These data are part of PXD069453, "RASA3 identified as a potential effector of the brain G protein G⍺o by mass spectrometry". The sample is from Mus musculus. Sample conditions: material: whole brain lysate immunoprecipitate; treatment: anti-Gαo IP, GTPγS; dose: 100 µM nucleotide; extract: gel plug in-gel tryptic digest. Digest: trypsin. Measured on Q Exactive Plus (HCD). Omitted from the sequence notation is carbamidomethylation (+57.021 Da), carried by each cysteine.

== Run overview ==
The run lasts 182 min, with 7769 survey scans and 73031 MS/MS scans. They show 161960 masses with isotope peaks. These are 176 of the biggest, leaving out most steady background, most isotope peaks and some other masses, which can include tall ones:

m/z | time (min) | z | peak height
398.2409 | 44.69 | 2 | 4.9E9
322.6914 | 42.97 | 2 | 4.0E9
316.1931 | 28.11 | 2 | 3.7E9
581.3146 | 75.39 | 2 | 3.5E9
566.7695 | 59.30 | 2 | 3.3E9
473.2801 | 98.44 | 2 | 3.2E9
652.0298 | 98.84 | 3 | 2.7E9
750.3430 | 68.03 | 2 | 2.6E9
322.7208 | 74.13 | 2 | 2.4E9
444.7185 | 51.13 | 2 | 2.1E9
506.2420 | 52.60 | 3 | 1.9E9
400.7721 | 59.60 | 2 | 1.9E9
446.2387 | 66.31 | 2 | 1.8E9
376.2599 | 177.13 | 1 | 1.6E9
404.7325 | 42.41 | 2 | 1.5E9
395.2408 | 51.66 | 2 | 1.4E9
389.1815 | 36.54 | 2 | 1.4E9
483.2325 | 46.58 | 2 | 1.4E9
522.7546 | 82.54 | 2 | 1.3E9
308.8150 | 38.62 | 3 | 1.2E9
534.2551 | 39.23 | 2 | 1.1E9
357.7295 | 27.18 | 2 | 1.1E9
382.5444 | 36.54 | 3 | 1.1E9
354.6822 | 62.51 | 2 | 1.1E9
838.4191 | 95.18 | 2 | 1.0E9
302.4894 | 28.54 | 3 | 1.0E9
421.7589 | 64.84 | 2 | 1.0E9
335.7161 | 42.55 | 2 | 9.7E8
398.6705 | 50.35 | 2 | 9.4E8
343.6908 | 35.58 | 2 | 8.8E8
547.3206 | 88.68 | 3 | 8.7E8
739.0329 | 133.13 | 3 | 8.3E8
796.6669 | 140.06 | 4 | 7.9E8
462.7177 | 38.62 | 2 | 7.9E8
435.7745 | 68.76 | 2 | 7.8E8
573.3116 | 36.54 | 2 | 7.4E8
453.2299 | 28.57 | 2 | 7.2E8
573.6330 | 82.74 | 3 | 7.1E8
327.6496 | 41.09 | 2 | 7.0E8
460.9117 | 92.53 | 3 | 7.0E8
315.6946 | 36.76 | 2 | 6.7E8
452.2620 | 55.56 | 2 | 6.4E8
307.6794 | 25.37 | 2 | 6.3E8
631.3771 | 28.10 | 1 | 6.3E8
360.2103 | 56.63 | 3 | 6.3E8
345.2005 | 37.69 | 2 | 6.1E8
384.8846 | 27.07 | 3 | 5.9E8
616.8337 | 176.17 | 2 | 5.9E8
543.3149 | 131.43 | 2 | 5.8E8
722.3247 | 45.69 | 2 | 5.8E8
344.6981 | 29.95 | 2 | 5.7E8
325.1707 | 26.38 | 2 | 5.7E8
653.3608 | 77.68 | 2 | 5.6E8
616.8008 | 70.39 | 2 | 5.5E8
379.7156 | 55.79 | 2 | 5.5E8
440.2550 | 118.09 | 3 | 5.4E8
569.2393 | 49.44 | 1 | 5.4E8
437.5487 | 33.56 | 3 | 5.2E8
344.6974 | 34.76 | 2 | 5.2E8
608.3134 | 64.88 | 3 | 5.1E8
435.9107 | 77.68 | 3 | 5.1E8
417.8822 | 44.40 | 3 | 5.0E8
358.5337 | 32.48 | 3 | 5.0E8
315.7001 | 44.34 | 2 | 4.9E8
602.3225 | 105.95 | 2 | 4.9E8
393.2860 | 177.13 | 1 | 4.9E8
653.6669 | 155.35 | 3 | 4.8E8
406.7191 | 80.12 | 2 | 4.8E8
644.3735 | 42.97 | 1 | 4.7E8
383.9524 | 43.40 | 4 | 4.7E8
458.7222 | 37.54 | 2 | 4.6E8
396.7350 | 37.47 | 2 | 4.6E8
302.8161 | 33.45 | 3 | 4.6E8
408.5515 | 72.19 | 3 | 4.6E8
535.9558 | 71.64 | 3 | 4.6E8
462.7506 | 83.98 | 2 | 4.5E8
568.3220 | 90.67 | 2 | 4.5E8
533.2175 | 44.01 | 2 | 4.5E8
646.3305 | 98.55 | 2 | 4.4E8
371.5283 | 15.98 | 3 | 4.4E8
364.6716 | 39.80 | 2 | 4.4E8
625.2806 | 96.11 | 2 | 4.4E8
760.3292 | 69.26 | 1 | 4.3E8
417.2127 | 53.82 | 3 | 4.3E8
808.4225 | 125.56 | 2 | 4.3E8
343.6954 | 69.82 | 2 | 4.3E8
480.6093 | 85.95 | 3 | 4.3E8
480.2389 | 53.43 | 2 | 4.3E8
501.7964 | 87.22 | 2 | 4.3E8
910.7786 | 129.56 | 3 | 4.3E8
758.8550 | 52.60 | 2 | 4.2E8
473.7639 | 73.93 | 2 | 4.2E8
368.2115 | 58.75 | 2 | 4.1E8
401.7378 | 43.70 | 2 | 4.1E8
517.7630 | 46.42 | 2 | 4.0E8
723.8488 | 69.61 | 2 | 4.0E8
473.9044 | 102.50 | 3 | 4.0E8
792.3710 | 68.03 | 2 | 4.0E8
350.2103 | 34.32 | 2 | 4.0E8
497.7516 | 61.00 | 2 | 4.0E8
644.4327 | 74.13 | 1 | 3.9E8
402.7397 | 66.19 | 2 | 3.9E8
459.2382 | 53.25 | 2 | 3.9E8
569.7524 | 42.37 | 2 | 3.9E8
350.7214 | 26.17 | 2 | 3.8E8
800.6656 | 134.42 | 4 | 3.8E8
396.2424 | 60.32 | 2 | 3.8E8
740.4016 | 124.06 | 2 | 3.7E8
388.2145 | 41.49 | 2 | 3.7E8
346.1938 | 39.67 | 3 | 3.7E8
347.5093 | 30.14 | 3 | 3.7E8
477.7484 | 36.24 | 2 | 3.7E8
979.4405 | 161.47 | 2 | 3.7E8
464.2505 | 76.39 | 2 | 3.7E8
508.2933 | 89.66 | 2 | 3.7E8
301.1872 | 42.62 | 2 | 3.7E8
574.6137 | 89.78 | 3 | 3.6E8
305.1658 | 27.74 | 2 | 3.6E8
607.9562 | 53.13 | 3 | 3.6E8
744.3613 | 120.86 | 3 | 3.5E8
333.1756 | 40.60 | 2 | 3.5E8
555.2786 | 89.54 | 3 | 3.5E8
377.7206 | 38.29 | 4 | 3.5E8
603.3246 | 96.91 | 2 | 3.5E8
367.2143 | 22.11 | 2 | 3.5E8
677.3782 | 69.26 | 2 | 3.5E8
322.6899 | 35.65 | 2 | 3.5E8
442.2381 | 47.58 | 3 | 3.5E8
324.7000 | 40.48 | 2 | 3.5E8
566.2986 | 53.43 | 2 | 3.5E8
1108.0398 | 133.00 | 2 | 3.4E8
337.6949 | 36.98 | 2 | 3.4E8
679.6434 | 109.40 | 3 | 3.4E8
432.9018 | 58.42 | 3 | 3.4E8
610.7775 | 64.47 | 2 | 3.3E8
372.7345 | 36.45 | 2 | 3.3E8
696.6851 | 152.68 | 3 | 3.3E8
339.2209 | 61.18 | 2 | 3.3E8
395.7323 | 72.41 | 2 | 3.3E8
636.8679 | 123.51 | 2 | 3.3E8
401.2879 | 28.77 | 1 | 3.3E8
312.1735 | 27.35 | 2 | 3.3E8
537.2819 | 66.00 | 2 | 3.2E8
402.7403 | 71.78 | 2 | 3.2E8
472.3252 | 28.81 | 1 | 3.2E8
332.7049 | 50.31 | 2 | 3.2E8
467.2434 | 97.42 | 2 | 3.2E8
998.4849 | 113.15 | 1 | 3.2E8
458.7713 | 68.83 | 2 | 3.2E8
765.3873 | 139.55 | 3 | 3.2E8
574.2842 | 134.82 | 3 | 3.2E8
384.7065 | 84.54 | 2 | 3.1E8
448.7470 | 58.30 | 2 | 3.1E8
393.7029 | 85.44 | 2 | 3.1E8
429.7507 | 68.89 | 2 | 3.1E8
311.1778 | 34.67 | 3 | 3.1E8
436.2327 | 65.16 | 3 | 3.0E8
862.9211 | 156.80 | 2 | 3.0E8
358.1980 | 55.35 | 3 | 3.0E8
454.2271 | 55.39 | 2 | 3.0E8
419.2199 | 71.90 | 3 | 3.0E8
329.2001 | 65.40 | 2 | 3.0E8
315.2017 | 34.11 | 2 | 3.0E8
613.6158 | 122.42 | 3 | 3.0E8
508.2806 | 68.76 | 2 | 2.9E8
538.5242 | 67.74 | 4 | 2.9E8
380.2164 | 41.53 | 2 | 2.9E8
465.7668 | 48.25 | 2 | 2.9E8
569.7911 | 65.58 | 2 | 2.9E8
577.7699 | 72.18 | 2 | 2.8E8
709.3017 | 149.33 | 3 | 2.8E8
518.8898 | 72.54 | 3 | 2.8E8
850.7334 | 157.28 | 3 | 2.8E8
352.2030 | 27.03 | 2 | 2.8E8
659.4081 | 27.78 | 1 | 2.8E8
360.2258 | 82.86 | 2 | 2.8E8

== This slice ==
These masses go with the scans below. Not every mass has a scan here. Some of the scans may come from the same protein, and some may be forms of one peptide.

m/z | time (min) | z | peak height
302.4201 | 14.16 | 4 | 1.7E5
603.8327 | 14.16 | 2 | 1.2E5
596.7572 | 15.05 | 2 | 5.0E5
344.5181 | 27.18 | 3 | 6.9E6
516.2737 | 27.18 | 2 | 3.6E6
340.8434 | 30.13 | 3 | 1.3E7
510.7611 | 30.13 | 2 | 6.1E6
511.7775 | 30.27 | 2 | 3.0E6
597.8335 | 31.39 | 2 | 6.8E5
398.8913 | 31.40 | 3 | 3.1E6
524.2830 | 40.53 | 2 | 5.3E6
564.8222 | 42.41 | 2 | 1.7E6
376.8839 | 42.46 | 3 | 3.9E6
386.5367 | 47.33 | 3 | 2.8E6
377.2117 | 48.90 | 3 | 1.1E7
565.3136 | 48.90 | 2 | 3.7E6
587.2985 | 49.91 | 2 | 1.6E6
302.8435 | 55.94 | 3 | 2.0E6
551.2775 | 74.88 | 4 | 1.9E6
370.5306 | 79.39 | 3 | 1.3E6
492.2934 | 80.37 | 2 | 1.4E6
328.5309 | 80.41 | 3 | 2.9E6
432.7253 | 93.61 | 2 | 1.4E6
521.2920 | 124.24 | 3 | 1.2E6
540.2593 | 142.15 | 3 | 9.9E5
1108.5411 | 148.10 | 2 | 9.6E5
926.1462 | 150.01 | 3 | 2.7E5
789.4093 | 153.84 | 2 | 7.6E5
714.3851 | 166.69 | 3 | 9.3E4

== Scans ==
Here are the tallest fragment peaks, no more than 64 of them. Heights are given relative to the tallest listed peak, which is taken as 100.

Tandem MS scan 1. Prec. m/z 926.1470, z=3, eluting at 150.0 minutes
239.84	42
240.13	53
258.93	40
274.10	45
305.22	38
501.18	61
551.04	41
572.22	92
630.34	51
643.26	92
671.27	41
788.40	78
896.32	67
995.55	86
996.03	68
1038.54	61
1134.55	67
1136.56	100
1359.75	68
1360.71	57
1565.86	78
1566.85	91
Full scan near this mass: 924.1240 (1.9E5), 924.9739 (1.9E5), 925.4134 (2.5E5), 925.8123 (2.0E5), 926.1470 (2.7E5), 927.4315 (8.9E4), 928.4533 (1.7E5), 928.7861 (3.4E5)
Hits: {"ESGLGGGAASPPAASPFLGLHIASPPNFR isolated at M+1": "60%", "anything else": "40%"}
Ion assignments:
b3 274.10
y7 788.40
y9 1038.54
y14 1565.86
y14 M+1 1566.85

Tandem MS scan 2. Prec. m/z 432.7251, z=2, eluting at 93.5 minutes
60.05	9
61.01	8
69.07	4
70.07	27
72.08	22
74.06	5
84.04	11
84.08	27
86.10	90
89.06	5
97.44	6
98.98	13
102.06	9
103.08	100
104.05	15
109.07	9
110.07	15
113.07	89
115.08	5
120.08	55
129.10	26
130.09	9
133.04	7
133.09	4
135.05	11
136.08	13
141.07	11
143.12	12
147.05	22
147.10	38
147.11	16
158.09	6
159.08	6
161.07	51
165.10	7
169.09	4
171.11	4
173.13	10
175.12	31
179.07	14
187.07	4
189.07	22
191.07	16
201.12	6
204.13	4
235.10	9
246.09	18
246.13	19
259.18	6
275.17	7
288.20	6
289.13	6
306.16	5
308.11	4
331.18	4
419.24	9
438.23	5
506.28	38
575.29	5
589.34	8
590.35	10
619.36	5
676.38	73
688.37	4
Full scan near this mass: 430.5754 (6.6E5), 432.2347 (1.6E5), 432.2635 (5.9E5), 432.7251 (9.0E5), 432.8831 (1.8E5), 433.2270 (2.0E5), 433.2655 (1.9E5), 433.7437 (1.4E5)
Hits: {"GMGLSLMR": "99%"}
Ion assignments:
immonium S 60.05
immonium L/I 86.10
immonium M 104.05
y1-NH3 158.09
a2 161.07
y1 175.12
b2 189.07
b3 246.09
y2-NH3 289.13
y2 306.16
y3 419.24
y4 506.28
y5 619.36
y6 676.38

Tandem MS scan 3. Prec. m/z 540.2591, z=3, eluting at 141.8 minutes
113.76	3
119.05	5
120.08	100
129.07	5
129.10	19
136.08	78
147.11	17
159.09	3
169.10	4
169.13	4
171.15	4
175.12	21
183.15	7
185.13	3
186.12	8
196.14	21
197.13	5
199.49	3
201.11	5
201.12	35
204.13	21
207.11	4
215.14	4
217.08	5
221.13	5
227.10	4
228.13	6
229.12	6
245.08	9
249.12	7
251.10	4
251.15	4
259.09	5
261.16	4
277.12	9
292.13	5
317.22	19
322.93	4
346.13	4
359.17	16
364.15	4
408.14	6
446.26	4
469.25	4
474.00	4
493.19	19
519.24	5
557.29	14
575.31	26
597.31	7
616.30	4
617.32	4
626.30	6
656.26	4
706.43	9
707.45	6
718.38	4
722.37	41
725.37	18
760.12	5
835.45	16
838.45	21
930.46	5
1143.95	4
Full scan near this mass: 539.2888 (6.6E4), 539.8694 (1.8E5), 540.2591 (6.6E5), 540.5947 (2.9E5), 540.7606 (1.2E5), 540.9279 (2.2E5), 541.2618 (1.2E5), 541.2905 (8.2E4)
Hits: {"FTDEYQLFEELGK": "99%"}
Ion assignments:
immonium F 120.08
y1-H2O 129.10
immonium Y 136.08
y1 147.11
y2-H2O 186.12
y2 204.13
TD internal 217.08
a2 221.13
DE internal 245.08
b2 249.12
EE internal 259.09
LF internal 261.16
FE internal 277.12
YQ internal 292.13
y3 317.22
b3 364.15
DEY internal 408.14
y4 446.26
b4 493.19
LFEE internal 519.24
y5-H2O 557.29
y5 575.31
b5 656.26
y6 722.37
y7 835.45

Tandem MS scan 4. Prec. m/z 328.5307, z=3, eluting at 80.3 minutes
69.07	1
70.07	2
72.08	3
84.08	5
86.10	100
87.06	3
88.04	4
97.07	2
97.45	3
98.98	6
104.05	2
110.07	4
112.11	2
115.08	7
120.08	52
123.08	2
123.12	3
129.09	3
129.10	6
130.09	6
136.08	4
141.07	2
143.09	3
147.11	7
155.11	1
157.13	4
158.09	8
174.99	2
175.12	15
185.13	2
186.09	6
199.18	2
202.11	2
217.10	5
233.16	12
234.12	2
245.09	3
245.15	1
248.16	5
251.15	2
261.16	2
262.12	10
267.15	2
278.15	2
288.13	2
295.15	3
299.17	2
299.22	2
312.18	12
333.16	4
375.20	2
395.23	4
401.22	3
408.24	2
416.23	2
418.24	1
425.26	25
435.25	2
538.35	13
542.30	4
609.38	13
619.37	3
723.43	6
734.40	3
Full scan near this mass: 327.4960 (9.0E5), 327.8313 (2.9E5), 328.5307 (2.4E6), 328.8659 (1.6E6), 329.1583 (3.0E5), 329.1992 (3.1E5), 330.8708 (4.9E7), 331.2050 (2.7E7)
Hits: {"LFNAIIHR": "99%"}
Ion assignments:
immonium L/I 86.10
immonium N 87.06
immonium H 110.07
immonium F 120.08
AI-CO internal 157.13
y1-NH3 158.09
y1 175.12
AI internal 185.13
NA internal 186.09
a2 233.16
FN-CO internal 234.12
IH internal 251.15
b2 261.16
FN internal 262.12
y2-NH3 295.15
NAI internal 299.17
y2 312.18
FNA internal 333.16
b3 375.20
y3-NH3 408.24
y3 425.26
y4 538.35
b5-NH3 542.30
y5 609.38
y6 723.43

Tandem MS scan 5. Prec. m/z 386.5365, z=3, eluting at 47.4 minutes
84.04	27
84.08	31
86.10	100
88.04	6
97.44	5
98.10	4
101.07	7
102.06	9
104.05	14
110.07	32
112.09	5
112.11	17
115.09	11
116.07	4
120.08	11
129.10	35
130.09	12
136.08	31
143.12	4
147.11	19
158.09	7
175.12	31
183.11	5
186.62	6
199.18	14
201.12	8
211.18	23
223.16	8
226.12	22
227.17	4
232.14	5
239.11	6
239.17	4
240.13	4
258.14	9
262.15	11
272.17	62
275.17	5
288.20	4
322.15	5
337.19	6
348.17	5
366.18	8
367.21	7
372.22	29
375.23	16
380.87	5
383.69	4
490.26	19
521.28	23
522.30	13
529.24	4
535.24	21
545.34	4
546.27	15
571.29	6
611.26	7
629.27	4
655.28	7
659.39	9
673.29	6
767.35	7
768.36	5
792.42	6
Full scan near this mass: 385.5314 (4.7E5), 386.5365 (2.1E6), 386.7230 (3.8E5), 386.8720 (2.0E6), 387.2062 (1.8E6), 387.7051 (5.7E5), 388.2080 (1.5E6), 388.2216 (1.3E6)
Hits: {"(+26.02)-TTHYGSLPQK": "75%", "anything else": "25%"}
Ion assignments:
immonium Q-NH3 84.04
immonium K-NH3 84.08
immonium L/I 86.10
immonium Q 101.07
immonium H 110.07
y1-H2O 129.10
y1-NH3 130.09
immonium Y 136.08
y1 147.11
y3²⁺ 186.62
a2 201.12
y2-NH3 258.14
y2 275.17
b3-H2O 348.17
b3 366.18
y3 372.22
b4 529.24
b6-H2O 655.28
b6 673.29
b7-H2O 768.36
y7 792.42

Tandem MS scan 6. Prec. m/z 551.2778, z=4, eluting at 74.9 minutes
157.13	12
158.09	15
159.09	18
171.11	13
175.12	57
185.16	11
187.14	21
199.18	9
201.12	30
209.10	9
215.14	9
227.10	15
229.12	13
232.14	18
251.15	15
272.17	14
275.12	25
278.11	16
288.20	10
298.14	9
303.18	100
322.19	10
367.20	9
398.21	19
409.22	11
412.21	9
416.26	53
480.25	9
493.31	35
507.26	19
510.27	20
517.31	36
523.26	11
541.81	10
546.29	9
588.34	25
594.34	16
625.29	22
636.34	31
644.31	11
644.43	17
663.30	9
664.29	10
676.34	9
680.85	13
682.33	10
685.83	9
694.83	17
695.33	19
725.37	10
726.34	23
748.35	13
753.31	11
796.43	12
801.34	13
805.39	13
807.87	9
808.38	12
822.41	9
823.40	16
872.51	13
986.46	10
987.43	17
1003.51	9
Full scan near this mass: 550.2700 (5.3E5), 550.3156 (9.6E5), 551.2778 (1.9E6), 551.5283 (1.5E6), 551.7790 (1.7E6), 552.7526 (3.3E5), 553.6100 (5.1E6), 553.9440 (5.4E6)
Hits: {"GSGLAHLPSSNHETPEATLAGR": "99%"}
Ion assignments:
y1-NH3 158.09
GL internal 171.11
y1 175.12
TL-CO internal 187.14
AH internal 209.10
TL internal 215.14
PE internal 227.10
y2 232.14
HL internal 251.15
PEA internal 298.14
y3 303.18
LAH internal 322.19
b8²⁺ 367.20
y4 416.26
y5 517.31
b6 523.26
y6 588.34
b7 636.34
b13²⁺ 644.31
b14-H2O²⁺ 685.83
b14²⁺ 694.83
b14²⁺ M+1 695.33
y14-H2O²⁺ 726.34
y8-H2O 796.43
b16²⁺ 807.87
b16²⁺ M+1 808.38

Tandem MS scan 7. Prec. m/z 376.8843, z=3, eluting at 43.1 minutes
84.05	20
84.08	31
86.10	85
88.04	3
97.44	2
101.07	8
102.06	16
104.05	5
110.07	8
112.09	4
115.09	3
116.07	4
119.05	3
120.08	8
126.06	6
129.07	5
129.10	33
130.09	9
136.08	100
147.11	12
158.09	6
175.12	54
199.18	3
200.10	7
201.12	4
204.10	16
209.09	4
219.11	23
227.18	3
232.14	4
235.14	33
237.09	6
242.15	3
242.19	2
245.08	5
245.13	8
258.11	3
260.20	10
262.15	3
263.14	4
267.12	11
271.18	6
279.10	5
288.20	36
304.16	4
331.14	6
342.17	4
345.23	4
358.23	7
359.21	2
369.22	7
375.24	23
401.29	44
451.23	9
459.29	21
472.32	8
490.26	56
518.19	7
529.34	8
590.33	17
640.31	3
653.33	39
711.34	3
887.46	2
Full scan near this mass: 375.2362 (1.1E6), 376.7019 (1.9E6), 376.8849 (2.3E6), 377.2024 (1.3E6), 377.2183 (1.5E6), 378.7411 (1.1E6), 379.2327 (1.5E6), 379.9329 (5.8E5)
Hits: {"LKDENGALIR": "99%"}
Ion assignments:
immonium E-H2O 84.05
immonium K-NH3 84.08
immonium L/I 86.10
immonium D 88.04
immonium E 102.06
immonium R-NH3 112.09
y1-NH3 158.09
y1 175.12
GAL internal 242.15
b2 242.19
y2-NH3 271.18
y2 288.20
y3 401.29
y4 472.32
y5 529.34
b7-NH3 711.34
y8 887.46

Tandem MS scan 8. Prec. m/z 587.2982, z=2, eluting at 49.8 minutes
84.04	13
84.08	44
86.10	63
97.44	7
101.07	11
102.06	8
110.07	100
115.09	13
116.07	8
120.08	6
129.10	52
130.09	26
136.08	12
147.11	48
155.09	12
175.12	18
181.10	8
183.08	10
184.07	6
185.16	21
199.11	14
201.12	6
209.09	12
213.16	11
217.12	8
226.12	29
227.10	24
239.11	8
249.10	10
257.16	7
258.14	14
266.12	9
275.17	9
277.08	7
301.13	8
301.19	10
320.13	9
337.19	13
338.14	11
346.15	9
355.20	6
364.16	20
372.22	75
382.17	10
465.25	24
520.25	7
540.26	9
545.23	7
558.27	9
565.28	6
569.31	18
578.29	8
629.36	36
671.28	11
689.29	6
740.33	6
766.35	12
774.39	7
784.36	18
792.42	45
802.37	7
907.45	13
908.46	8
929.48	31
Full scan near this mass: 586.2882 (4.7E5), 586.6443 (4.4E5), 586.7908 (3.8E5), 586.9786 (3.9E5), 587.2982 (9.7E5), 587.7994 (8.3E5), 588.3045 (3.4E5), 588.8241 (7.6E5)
Hits: {"(+42.01)-TTHYGSLPQK": "75%", "anything else": "25%"}
Ion assignments:
immonium Q-NH3 84.04
immonium K-NH3 84.08
immonium L/I 86.10
immonium Q 101.07
immonium H 110.07
a1 116.07
y1-H2O 129.10
y1-NH3 130.09
immonium Y 136.08
y1 147.11
SL internal 201.12
a2 217.12
PQ internal 226.12
b2-H2O 227.10
TH internal 239.11
y2-H2O 257.16
y2-NH3 258.14
y2 275.17
HY internal 301.13
y3-NH3 355.20
b3-H2O 364.16
y3 372.22
b3 382.17
y8²⁺ 465.25
b4 545.23
precursor-H2O²⁺ 578.29
y6 629.36
b6-H2O 671.28
b6 689.29
b7-H2O 784.36
y7 792.42
b7 802.37
y8 929.48

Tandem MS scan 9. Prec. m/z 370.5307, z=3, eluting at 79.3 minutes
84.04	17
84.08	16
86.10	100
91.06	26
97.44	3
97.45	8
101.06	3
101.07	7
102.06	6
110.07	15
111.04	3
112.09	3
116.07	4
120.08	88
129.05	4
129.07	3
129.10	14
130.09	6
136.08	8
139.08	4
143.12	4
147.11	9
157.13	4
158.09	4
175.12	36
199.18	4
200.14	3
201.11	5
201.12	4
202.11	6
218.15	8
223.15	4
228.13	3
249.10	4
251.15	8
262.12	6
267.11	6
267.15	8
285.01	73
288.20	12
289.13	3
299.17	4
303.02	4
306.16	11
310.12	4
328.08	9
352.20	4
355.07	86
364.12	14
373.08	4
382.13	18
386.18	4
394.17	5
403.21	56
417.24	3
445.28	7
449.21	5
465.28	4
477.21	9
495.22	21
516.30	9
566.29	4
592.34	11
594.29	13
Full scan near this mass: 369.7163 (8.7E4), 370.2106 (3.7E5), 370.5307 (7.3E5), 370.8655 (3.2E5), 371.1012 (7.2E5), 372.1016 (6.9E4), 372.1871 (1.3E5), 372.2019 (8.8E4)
Hits: {"EHDLVLPMR": "99%"}
Ion assignments:
immonium E-H2O 84.04
immonium L/I 86.10
a1 102.06
immonium H 110.07
immonium R-NH3 112.09
y1-NH3 158.09
y1 175.12
y3²⁺ 202.11
b2-H2O 249.10
b2 267.11
y2-NH3 289.13
y2 306.16
b3-H2O 364.12
b3 382.13
y3-NH3 386.18
y3 403.21
b4-H2O 477.21
b4 495.22
y4 516.30
a5 566.29
b5 594.29

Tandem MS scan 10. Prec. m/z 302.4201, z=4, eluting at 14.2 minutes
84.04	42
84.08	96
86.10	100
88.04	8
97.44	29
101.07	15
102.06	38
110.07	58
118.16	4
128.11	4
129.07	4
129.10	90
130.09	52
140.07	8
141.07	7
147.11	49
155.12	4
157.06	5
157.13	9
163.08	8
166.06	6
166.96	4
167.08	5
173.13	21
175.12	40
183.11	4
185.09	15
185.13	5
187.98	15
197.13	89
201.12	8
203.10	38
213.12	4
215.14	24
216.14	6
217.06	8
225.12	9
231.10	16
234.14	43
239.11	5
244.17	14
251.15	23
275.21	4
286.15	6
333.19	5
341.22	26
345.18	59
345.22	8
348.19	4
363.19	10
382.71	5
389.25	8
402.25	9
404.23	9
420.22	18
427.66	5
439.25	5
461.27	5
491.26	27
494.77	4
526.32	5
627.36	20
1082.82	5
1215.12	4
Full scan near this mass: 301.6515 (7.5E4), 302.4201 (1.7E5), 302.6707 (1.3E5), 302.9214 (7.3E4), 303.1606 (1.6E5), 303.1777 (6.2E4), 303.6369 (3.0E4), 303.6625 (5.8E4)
Hits: {"VTEIHTHNKK": "99%"}
Ion assignments:
immonium E-H2O 84.04
immonium K-NH3 84.08
immonium L/I 86.10
immonium E 102.06
immonium H 110.07
y1-H2O 129.10
y1-NH3 130.09
y1 147.11
a2 173.13
b2-H2O 183.11
b2 201.12
y2 275.21
y6²⁺ 382.71
y3 389.25
y7²⁺ 439.25
y8-H2O²⁺ 494.77
y4 526.32
y5 627.36

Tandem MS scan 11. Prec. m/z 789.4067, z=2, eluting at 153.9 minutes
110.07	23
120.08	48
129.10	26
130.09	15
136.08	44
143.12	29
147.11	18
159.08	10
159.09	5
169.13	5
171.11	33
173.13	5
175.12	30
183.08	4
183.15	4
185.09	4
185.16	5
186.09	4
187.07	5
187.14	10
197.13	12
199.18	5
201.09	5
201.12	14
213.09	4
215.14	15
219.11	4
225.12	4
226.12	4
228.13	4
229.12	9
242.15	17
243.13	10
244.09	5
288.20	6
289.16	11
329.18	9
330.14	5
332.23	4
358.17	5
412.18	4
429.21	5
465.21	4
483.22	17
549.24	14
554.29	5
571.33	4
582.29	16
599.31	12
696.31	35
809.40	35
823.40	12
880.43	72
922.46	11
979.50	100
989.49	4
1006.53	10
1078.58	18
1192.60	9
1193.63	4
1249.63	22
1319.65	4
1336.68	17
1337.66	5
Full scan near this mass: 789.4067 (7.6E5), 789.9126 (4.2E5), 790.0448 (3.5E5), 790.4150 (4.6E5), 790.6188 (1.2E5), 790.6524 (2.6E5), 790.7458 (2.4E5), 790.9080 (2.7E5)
Hits: {"GLASGNVVALFMENR": "99%"}
Ion assignments:
immonium F 120.08
a2 143.12
AS internal 159.08
b2 171.11
y1 175.12
b3 242.15
EN internal 244.09
y2 289.16
b4 329.18
SGNV internal 358.17
b6-NH3 483.22
y4 549.24
b7-NH3 582.29
b7 599.31
y5 696.31
y6 809.40
y7 880.43
y8 979.50
y9 1078.58
y11 1249.63

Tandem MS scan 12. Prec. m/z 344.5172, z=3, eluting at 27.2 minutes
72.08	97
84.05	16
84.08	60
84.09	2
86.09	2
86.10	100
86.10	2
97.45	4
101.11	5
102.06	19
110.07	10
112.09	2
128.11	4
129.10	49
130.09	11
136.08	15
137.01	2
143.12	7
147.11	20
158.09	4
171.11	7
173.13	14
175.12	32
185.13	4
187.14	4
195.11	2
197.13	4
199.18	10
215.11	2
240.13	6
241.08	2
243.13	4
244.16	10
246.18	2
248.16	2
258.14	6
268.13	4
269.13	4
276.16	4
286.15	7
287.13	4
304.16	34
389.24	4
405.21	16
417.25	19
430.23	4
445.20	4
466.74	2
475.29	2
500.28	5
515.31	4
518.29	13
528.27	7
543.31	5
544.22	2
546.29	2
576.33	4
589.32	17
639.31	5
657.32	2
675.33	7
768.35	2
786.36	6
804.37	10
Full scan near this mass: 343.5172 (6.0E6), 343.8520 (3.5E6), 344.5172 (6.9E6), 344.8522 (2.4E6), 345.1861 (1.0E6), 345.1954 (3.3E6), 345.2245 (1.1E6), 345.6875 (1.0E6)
Hits: {"VKEEEIER": "99%"}
Ion assignments:
immonium V 72.08
immonium E-H2O 84.05
immonium K-NH3 84.08
immonium L/I 86.10
immonium K 101.11
immonium E 102.06
immonium R-NH3 112.09
y1-NH3 158.09
y1 175.12
KE-H2O internal 240.13
EI internal 243.13
KE internal 258.14
y2-H2O 286.15
y2-NH3 287.13
y2 304.16
y3 417.25
y7²⁺ 466.74
y4-H2O 528.27
y4 546.29
y5-H2O 657.32
y5 675.33
y6-H2O 786.36
y6 804.37

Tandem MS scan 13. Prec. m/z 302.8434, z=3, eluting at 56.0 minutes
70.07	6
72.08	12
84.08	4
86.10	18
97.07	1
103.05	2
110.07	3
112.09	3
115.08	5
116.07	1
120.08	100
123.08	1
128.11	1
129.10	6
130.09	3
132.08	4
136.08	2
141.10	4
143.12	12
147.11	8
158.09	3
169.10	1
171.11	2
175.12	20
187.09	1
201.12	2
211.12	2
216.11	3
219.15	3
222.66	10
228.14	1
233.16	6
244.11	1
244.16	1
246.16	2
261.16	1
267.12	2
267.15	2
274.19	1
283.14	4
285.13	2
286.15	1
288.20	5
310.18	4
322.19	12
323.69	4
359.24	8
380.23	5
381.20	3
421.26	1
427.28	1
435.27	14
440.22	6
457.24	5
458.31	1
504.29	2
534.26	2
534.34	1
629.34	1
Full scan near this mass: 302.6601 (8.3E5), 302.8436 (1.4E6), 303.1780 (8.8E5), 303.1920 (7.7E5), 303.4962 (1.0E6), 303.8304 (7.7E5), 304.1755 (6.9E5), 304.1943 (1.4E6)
Hits: {"FLSDLRR": "60%", "anything else": "40%"}
Ion assignments:
immonium L/I 86.10
immonium R-NH3 112.09
immonium F 120.08
y1-NH3 158.09
y1 175.12
LS internal 201.12
y3²⁺ 222.66
a2 233.16
b2 261.16
y5²⁺ 323.69
y6²⁺ 380.23
y3-NH3 427.28
y5-NH3 629.34

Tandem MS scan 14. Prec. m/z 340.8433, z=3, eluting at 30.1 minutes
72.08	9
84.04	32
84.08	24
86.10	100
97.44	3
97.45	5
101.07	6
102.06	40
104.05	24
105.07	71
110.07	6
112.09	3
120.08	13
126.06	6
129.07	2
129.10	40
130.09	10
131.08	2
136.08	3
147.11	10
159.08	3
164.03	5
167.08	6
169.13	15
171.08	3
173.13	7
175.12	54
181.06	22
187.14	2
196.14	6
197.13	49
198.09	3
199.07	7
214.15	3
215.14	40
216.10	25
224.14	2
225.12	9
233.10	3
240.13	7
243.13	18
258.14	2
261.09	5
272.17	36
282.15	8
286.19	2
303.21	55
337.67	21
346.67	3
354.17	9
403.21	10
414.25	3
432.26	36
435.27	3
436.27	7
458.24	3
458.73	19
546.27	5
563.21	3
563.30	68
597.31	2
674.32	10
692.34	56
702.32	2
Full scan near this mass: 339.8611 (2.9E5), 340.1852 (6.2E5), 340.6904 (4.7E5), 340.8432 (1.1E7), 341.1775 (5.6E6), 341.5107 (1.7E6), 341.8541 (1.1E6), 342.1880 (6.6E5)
Hits: {"SQLEMEKR": "99%"}
Ion assignments:
immonium E-H2O 84.04
immonium K-NH3 84.08
immonium L/I 86.10
immonium Q 101.07
immonium E 102.06
immonium M 104.05
immonium R-NH3 112.09
y1 175.12
b2-H2O 198.09
b2-NH3 199.07
LE-CO internal 215.14
b2 216.10
LE-H2O internal 225.12
EM-CO internal 233.10
EK-H2O internal 240.13
LE internal 243.13
EK internal 258.14
EM internal 261.09
y4²⁺ 282.15
y2-NH3 286.19
y2 303.21
y5-H2O²⁺ 337.67
y5²⁺ 346.67
y6²⁺ 403.21
y3-H2O 414.25
y3 432.26
y7-H2O²⁺ 458.24
y7-NH3²⁺ 458.73
y4-NH3 546.27
y4 563.30
y5-H2O 674.32
y5 692.34

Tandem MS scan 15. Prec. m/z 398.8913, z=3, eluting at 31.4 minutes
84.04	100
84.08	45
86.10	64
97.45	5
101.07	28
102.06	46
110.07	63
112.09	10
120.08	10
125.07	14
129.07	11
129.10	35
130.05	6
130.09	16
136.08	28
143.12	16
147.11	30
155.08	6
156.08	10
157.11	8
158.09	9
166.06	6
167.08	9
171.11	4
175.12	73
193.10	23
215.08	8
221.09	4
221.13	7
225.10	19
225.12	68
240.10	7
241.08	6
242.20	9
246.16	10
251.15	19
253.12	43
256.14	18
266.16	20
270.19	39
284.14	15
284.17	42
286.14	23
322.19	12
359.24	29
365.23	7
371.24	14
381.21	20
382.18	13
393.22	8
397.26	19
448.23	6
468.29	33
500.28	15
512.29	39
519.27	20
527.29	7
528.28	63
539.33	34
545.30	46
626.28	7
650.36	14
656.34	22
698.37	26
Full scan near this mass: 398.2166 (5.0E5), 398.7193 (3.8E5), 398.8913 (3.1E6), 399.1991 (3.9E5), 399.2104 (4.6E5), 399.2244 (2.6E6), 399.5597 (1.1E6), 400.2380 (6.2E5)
Hits: {"RLEEQAALHK": "99%"}
Ion assignments:
immonium E-H2O 84.04
immonium K-NH3 84.08
immonium L/I 86.10
immonium Q 101.07
immonium E 102.06
immonium H 110.07
immonium R-NH3 112.09
y1-H2O 129.10
y1-NH3 130.09
y1 147.11
a2 242.20
y2-H2O 266.16
b2 270.19
y2 284.17
ALH internal 322.19
a3 371.24
AALH internal 393.22
y3 397.26
y4 468.29
a4 500.28
b4 528.28
y5 539.33
y6-NH3 650.36
b5 656.34

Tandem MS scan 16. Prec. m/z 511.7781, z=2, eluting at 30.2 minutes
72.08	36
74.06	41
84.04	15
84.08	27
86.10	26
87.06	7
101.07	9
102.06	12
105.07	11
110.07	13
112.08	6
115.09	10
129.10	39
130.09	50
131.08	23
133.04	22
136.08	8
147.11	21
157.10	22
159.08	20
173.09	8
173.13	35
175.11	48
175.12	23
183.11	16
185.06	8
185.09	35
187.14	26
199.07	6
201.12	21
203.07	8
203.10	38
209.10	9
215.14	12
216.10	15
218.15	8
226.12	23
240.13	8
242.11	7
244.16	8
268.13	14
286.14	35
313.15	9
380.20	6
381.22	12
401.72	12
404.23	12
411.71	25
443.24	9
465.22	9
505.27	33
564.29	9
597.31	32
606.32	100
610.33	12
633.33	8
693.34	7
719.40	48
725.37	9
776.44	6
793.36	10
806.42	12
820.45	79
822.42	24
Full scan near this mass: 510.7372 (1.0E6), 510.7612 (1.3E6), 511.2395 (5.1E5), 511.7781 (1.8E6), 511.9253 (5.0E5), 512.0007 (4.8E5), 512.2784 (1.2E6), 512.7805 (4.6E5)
Hits: {"TTTLTTTQR": "99%"}
Ion assignments:
a1 74.06
immonium Q-NH3 84.04
immonium L/I 86.10
immonium Q 101.07
a2 175.11
y1 175.12
b2-H2O 185.09
TL-CO internal 187.14
b2 203.10
TL internal 215.14
b3-H2O 286.14
y7-H2O²⁺ 401.72
y3 404.23
y4 505.27
y5 606.32
y6 719.40
y7 820.45

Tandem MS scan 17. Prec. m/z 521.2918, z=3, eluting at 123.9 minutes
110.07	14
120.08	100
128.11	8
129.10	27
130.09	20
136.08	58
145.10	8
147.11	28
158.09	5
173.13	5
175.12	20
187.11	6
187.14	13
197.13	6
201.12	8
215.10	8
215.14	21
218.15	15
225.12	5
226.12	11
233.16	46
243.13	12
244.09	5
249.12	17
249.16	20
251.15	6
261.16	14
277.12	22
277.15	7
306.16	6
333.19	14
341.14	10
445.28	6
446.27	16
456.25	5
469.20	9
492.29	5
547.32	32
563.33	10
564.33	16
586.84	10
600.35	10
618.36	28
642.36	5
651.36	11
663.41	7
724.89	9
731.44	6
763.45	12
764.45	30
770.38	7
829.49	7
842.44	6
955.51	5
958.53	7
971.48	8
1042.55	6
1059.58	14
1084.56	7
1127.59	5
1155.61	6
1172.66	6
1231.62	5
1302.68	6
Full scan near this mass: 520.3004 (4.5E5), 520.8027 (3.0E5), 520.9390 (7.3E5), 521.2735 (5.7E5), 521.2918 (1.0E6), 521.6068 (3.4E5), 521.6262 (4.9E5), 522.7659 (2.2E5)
Hits: {"IFELTELRDNLAK": "99%"}
Ion assignments:
immonium F 120.08
y1-H2O 129.10
y1-NH3 130.09
y1 147.11
y2-NH3 201.12
y2 218.15
a2 233.16
b2 261.16
y4 445.28
y10²⁺ 586.84
y11-H2O²⁺ 642.36
y11²⁺ 651.36
y12²⁺ 724.89
y7 829.49
y8 958.53
y9-NH3 1042.55
y9 1059.58
y10 1172.66
b10 1231.62

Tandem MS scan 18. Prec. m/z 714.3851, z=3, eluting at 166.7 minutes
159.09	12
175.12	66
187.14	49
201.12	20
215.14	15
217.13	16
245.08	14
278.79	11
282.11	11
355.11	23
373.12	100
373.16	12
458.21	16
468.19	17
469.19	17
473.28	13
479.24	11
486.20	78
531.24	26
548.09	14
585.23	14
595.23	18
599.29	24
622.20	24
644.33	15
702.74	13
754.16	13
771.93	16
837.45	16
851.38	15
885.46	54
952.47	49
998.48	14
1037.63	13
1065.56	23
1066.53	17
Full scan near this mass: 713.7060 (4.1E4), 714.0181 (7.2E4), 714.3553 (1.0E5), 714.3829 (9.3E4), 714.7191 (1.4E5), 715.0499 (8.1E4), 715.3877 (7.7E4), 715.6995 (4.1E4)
Hits: {"(-17.03)-QCTLLLFLQRPWEVAQR": "80%", "anything else": "20%"}
Ion assignments:
immonium W 159.09
y1 175.12
TL-CO internal 187.14
TL internal 215.14
b3-H2O 355.11
b3 373.12
a4 458.21
b4-H2O 468.19
y4 473.28
b4 486.20
b5 599.29
y12²⁺ 771.93
y7 885.46

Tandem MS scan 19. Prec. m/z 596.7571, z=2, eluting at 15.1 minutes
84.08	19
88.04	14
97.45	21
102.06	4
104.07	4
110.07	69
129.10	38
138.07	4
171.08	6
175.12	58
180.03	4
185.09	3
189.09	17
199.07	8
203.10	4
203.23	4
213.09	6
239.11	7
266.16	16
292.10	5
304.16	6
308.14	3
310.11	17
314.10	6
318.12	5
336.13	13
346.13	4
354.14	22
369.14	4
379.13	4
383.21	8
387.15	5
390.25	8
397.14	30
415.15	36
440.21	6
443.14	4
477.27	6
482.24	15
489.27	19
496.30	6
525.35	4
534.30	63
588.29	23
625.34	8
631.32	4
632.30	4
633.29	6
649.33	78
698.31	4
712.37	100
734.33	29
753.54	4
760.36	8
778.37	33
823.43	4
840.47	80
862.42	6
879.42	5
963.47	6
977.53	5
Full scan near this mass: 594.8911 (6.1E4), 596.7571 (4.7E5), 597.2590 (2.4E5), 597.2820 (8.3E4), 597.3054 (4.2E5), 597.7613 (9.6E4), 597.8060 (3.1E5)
Hits: {"(-17.03)-QSDTEDGSSKR": "99%"}
Ion assignments:
immonium K-NH3 84.08
immonium D 88.04
immonium E 102.06
a2 171.08
y1 175.12
b2 199.07
b3 314.10
DTE internal 346.13
a4 387.15
y3 390.25
b4-H2O 397.14
b4 415.15
y8²⁺ 440.21
y4 477.27
y5 534.30
y6-NH3 632.30
y6 649.33
y7-H2O 760.36
y7 778.37
y8 879.42
Looks chimeric with: DTHKSEIAHR, 2+, precursor 597.30. Ions: b3 354.14, y3 383.21, b4 482.24, y4 496.30, y5 625.34, y6 712.37, y7 840.47, y8 977.53

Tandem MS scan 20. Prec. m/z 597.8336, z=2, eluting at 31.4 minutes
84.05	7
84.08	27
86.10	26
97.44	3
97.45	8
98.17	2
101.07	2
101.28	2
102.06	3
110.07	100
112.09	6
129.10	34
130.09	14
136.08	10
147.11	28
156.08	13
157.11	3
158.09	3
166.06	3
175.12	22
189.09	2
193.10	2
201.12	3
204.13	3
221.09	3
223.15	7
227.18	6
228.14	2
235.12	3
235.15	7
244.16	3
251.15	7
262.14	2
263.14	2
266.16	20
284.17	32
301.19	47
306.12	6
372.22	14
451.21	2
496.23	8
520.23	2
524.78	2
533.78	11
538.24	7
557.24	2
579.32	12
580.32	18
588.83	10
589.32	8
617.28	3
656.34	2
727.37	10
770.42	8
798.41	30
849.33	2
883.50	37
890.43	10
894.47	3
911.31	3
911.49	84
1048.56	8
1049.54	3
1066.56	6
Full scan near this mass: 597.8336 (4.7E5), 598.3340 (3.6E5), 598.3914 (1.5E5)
The same neutral mass as scan 15, at another charge and at about the same time. Shared peaks include scan 15's b5, y1 and y2.
Hits: {"RLEEQAALHK": "99%"}
Ion assignments:
immonium E-H2O 84.05
immonium K-NH3 84.08
immonium L/I 86.10
immonium Q 101.07
immonium E 102.06
immonium H 110.07
immonium R-NH3 112.09
y1-H2O 129.10
y1-NH3 130.09
y1 147.11
LH-CO internal 223.15
LH internal 251.15
y2-H2O 266.16
y2 284.17
b9²⁺ 524.78
precursor-H2O²⁺ 588.83
precursor-NH3²⁺ 589.32
b5 656.34
b6 727.37
a7 770.42
b7 798.41
a8 883.50
b8-NH3 894.47
b8 911.49
b9 1048.56

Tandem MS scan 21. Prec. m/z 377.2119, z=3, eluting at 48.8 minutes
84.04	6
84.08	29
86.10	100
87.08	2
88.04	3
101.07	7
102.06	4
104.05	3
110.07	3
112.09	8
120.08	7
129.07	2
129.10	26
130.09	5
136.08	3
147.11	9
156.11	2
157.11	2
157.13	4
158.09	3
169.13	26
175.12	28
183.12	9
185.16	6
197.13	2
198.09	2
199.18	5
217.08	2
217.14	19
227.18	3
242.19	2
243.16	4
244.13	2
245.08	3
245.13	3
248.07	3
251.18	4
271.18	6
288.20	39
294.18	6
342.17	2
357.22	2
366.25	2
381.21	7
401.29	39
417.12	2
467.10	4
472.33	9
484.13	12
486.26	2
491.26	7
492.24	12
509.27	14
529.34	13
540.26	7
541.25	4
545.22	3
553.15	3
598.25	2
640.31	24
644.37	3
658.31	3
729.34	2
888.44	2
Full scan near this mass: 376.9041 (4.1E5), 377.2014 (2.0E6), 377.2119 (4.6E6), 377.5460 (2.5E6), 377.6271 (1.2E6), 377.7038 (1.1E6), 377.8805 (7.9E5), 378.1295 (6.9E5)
Relative to scan 7, this peptide measures about 0.98 Da heavier. Shared peaks include scan 7's b2, y1, y2, y3, y4 and y5. Shifted by that mass: that scan's y8 to 888.44.
Hits: {"LKDEN(+0.98)GALIR": "98%"}
Ion assignments:
immonium E-H2O 84.04
immonium K-NH3 84.08
immonium L/I 86.10
immonium D 88.04
GA-CO internal 101.07
immonium E 102.06
immonium R-NH3 112.09
GA internal 129.07
y1-H2O 157.11
y1-NH3 158.09
y1 175.12
LI-CO internal 199.18
DE-CO internal 217.08
LI internal 227.18
b2 242.19
KD internal 244.13
DE internal 245.08
y2-NH3 271.18
y2 288.20
b3 357.22
y3 401.29
DEN(+0.98)G internal 417.12
y4 472.33
b4 486.26
y5 529.34
y6 644.37
b6 658.31
b7 729.34
y8 888.44

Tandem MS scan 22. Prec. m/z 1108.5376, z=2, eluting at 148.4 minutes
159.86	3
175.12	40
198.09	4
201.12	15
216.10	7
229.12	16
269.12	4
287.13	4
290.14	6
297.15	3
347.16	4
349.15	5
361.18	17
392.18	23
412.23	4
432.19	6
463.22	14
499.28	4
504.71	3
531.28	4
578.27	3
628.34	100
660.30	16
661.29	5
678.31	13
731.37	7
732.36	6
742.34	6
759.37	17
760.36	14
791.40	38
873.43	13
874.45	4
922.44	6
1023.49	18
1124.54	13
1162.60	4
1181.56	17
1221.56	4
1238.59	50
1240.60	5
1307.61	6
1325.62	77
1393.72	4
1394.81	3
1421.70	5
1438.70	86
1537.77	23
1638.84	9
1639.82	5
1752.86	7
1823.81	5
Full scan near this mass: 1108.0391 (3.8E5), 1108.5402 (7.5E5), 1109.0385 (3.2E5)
Hits: not identified
Part of the spectrum fits: DLYANTVLSGGTTMYPGIADR, 2+, precursor 1108.04. Ions: y1 175.12, b2 229.12, y2 290.14, y3 361.18, b3 392.18, b4 463.22, y6 628.34, b6 678.31, y7 791.40, y8 922.44, y9 1023.49, y10 1124.54, y11 1181.56, y12 1238.59, y13 1325.62, y14 1438.70, y15 1537.77, y17 1752.86

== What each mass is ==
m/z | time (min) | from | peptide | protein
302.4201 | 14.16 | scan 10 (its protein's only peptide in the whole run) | VTEIHTHNKK | Tnfaip8l3 (rests on one peptide)
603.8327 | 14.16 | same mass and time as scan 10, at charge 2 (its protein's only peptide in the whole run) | VTEIHTHNKK | Tnfaip8l3 (rests on one peptide)
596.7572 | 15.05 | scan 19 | (-17.03)-QSDTEDGSSKR | Ppp1r12a
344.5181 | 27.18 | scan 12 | VKEEEIER | Homer1
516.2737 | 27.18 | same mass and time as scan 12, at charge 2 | VKEEEIER | Homer1
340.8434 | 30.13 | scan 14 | SQLEMEKR | Ppp1r12a
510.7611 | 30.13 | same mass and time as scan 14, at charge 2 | SQLEMEKR | Ppp1r12a
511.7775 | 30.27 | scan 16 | TTTLTTTQR | Kif5c
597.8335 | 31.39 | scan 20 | RLEEQAALHK | Plec
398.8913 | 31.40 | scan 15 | RLEEQAALHK | Plec
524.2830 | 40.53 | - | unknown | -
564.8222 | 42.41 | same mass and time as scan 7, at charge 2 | LKDENGALIR | Ppp1r12a (or a close relative)
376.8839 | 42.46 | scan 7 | LKDENGALIR | Ppp1r12a (or a close relative)
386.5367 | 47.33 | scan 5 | (+26.02)-TTHYGSLPQK (uncertain) | Mbp (or a close relative), if the peptide is right
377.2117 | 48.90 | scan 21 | LKDEN(+0.98)GALIR | Ppp1r12a (or a close relative)
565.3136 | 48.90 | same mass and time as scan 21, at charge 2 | LKDEN(+0.98)GALIR | Ppp1r12a (or a close relative)
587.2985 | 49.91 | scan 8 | (+42.01)-TTHYGSLPQK (uncertain) | Mbp (or a close relative), if the peptide is right
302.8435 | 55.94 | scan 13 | FLSDLRR (uncertain) | -
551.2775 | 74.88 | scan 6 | GSGLAHLPSSNHETPEATLAGR | Cep170b
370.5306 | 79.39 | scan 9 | EHDLVLPMR | Fasn
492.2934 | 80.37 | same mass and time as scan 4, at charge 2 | LFNAIIHR | Plec
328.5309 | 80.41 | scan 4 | LFNAIIHR | Plec
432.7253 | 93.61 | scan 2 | GMGLSLMR | Fasn
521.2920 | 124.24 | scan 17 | IFELTELRDNLAK | Homer1
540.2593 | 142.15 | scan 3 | FTDEYQLFEELGK | Camk2d
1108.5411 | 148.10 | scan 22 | unknown | -
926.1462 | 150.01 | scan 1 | ESGLGGGAASPPAASPFLGLHIASPPNFR isolated at M+1 (uncertain) | Mapk8ip1, if the peptide is right
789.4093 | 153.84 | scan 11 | GLASGNVVALFMENR | Slc27a4
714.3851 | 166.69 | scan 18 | (-17.03)-QCTLLLFLQRPWEVAQR (uncertain) | Trappc10, if the peptide is right

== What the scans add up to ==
- Scans 2 and 9: 2 peptides of Fatty acid synthase (Fasn, P19096). These scans cover residues 505-512 and 2163-2171 of its 2504 residues.
- Scans 4, 15 and 20: 2 peptides of Plectin (Plec, Q9QXS1). These scans cover residues 340-347 and 2024-2033 of its 4691 residues.
- Scans 7, 14, 19 and 21: 3 peptides of Protein phosphatase 1 regulatory subunit 12A (Ppp1r12a, Q9DBR7). These scans cover residues 869-879, 977-984 and 1013-1022 of its 1029 residues. 1 of the peptides could also come from a close relative.
- Scans 12 and 17: 2 peptides of Homer protein homolog 1 (Homer1, Q9Z2Y3). These scans cover residues 274-281 and 349-361 of its 366 residues.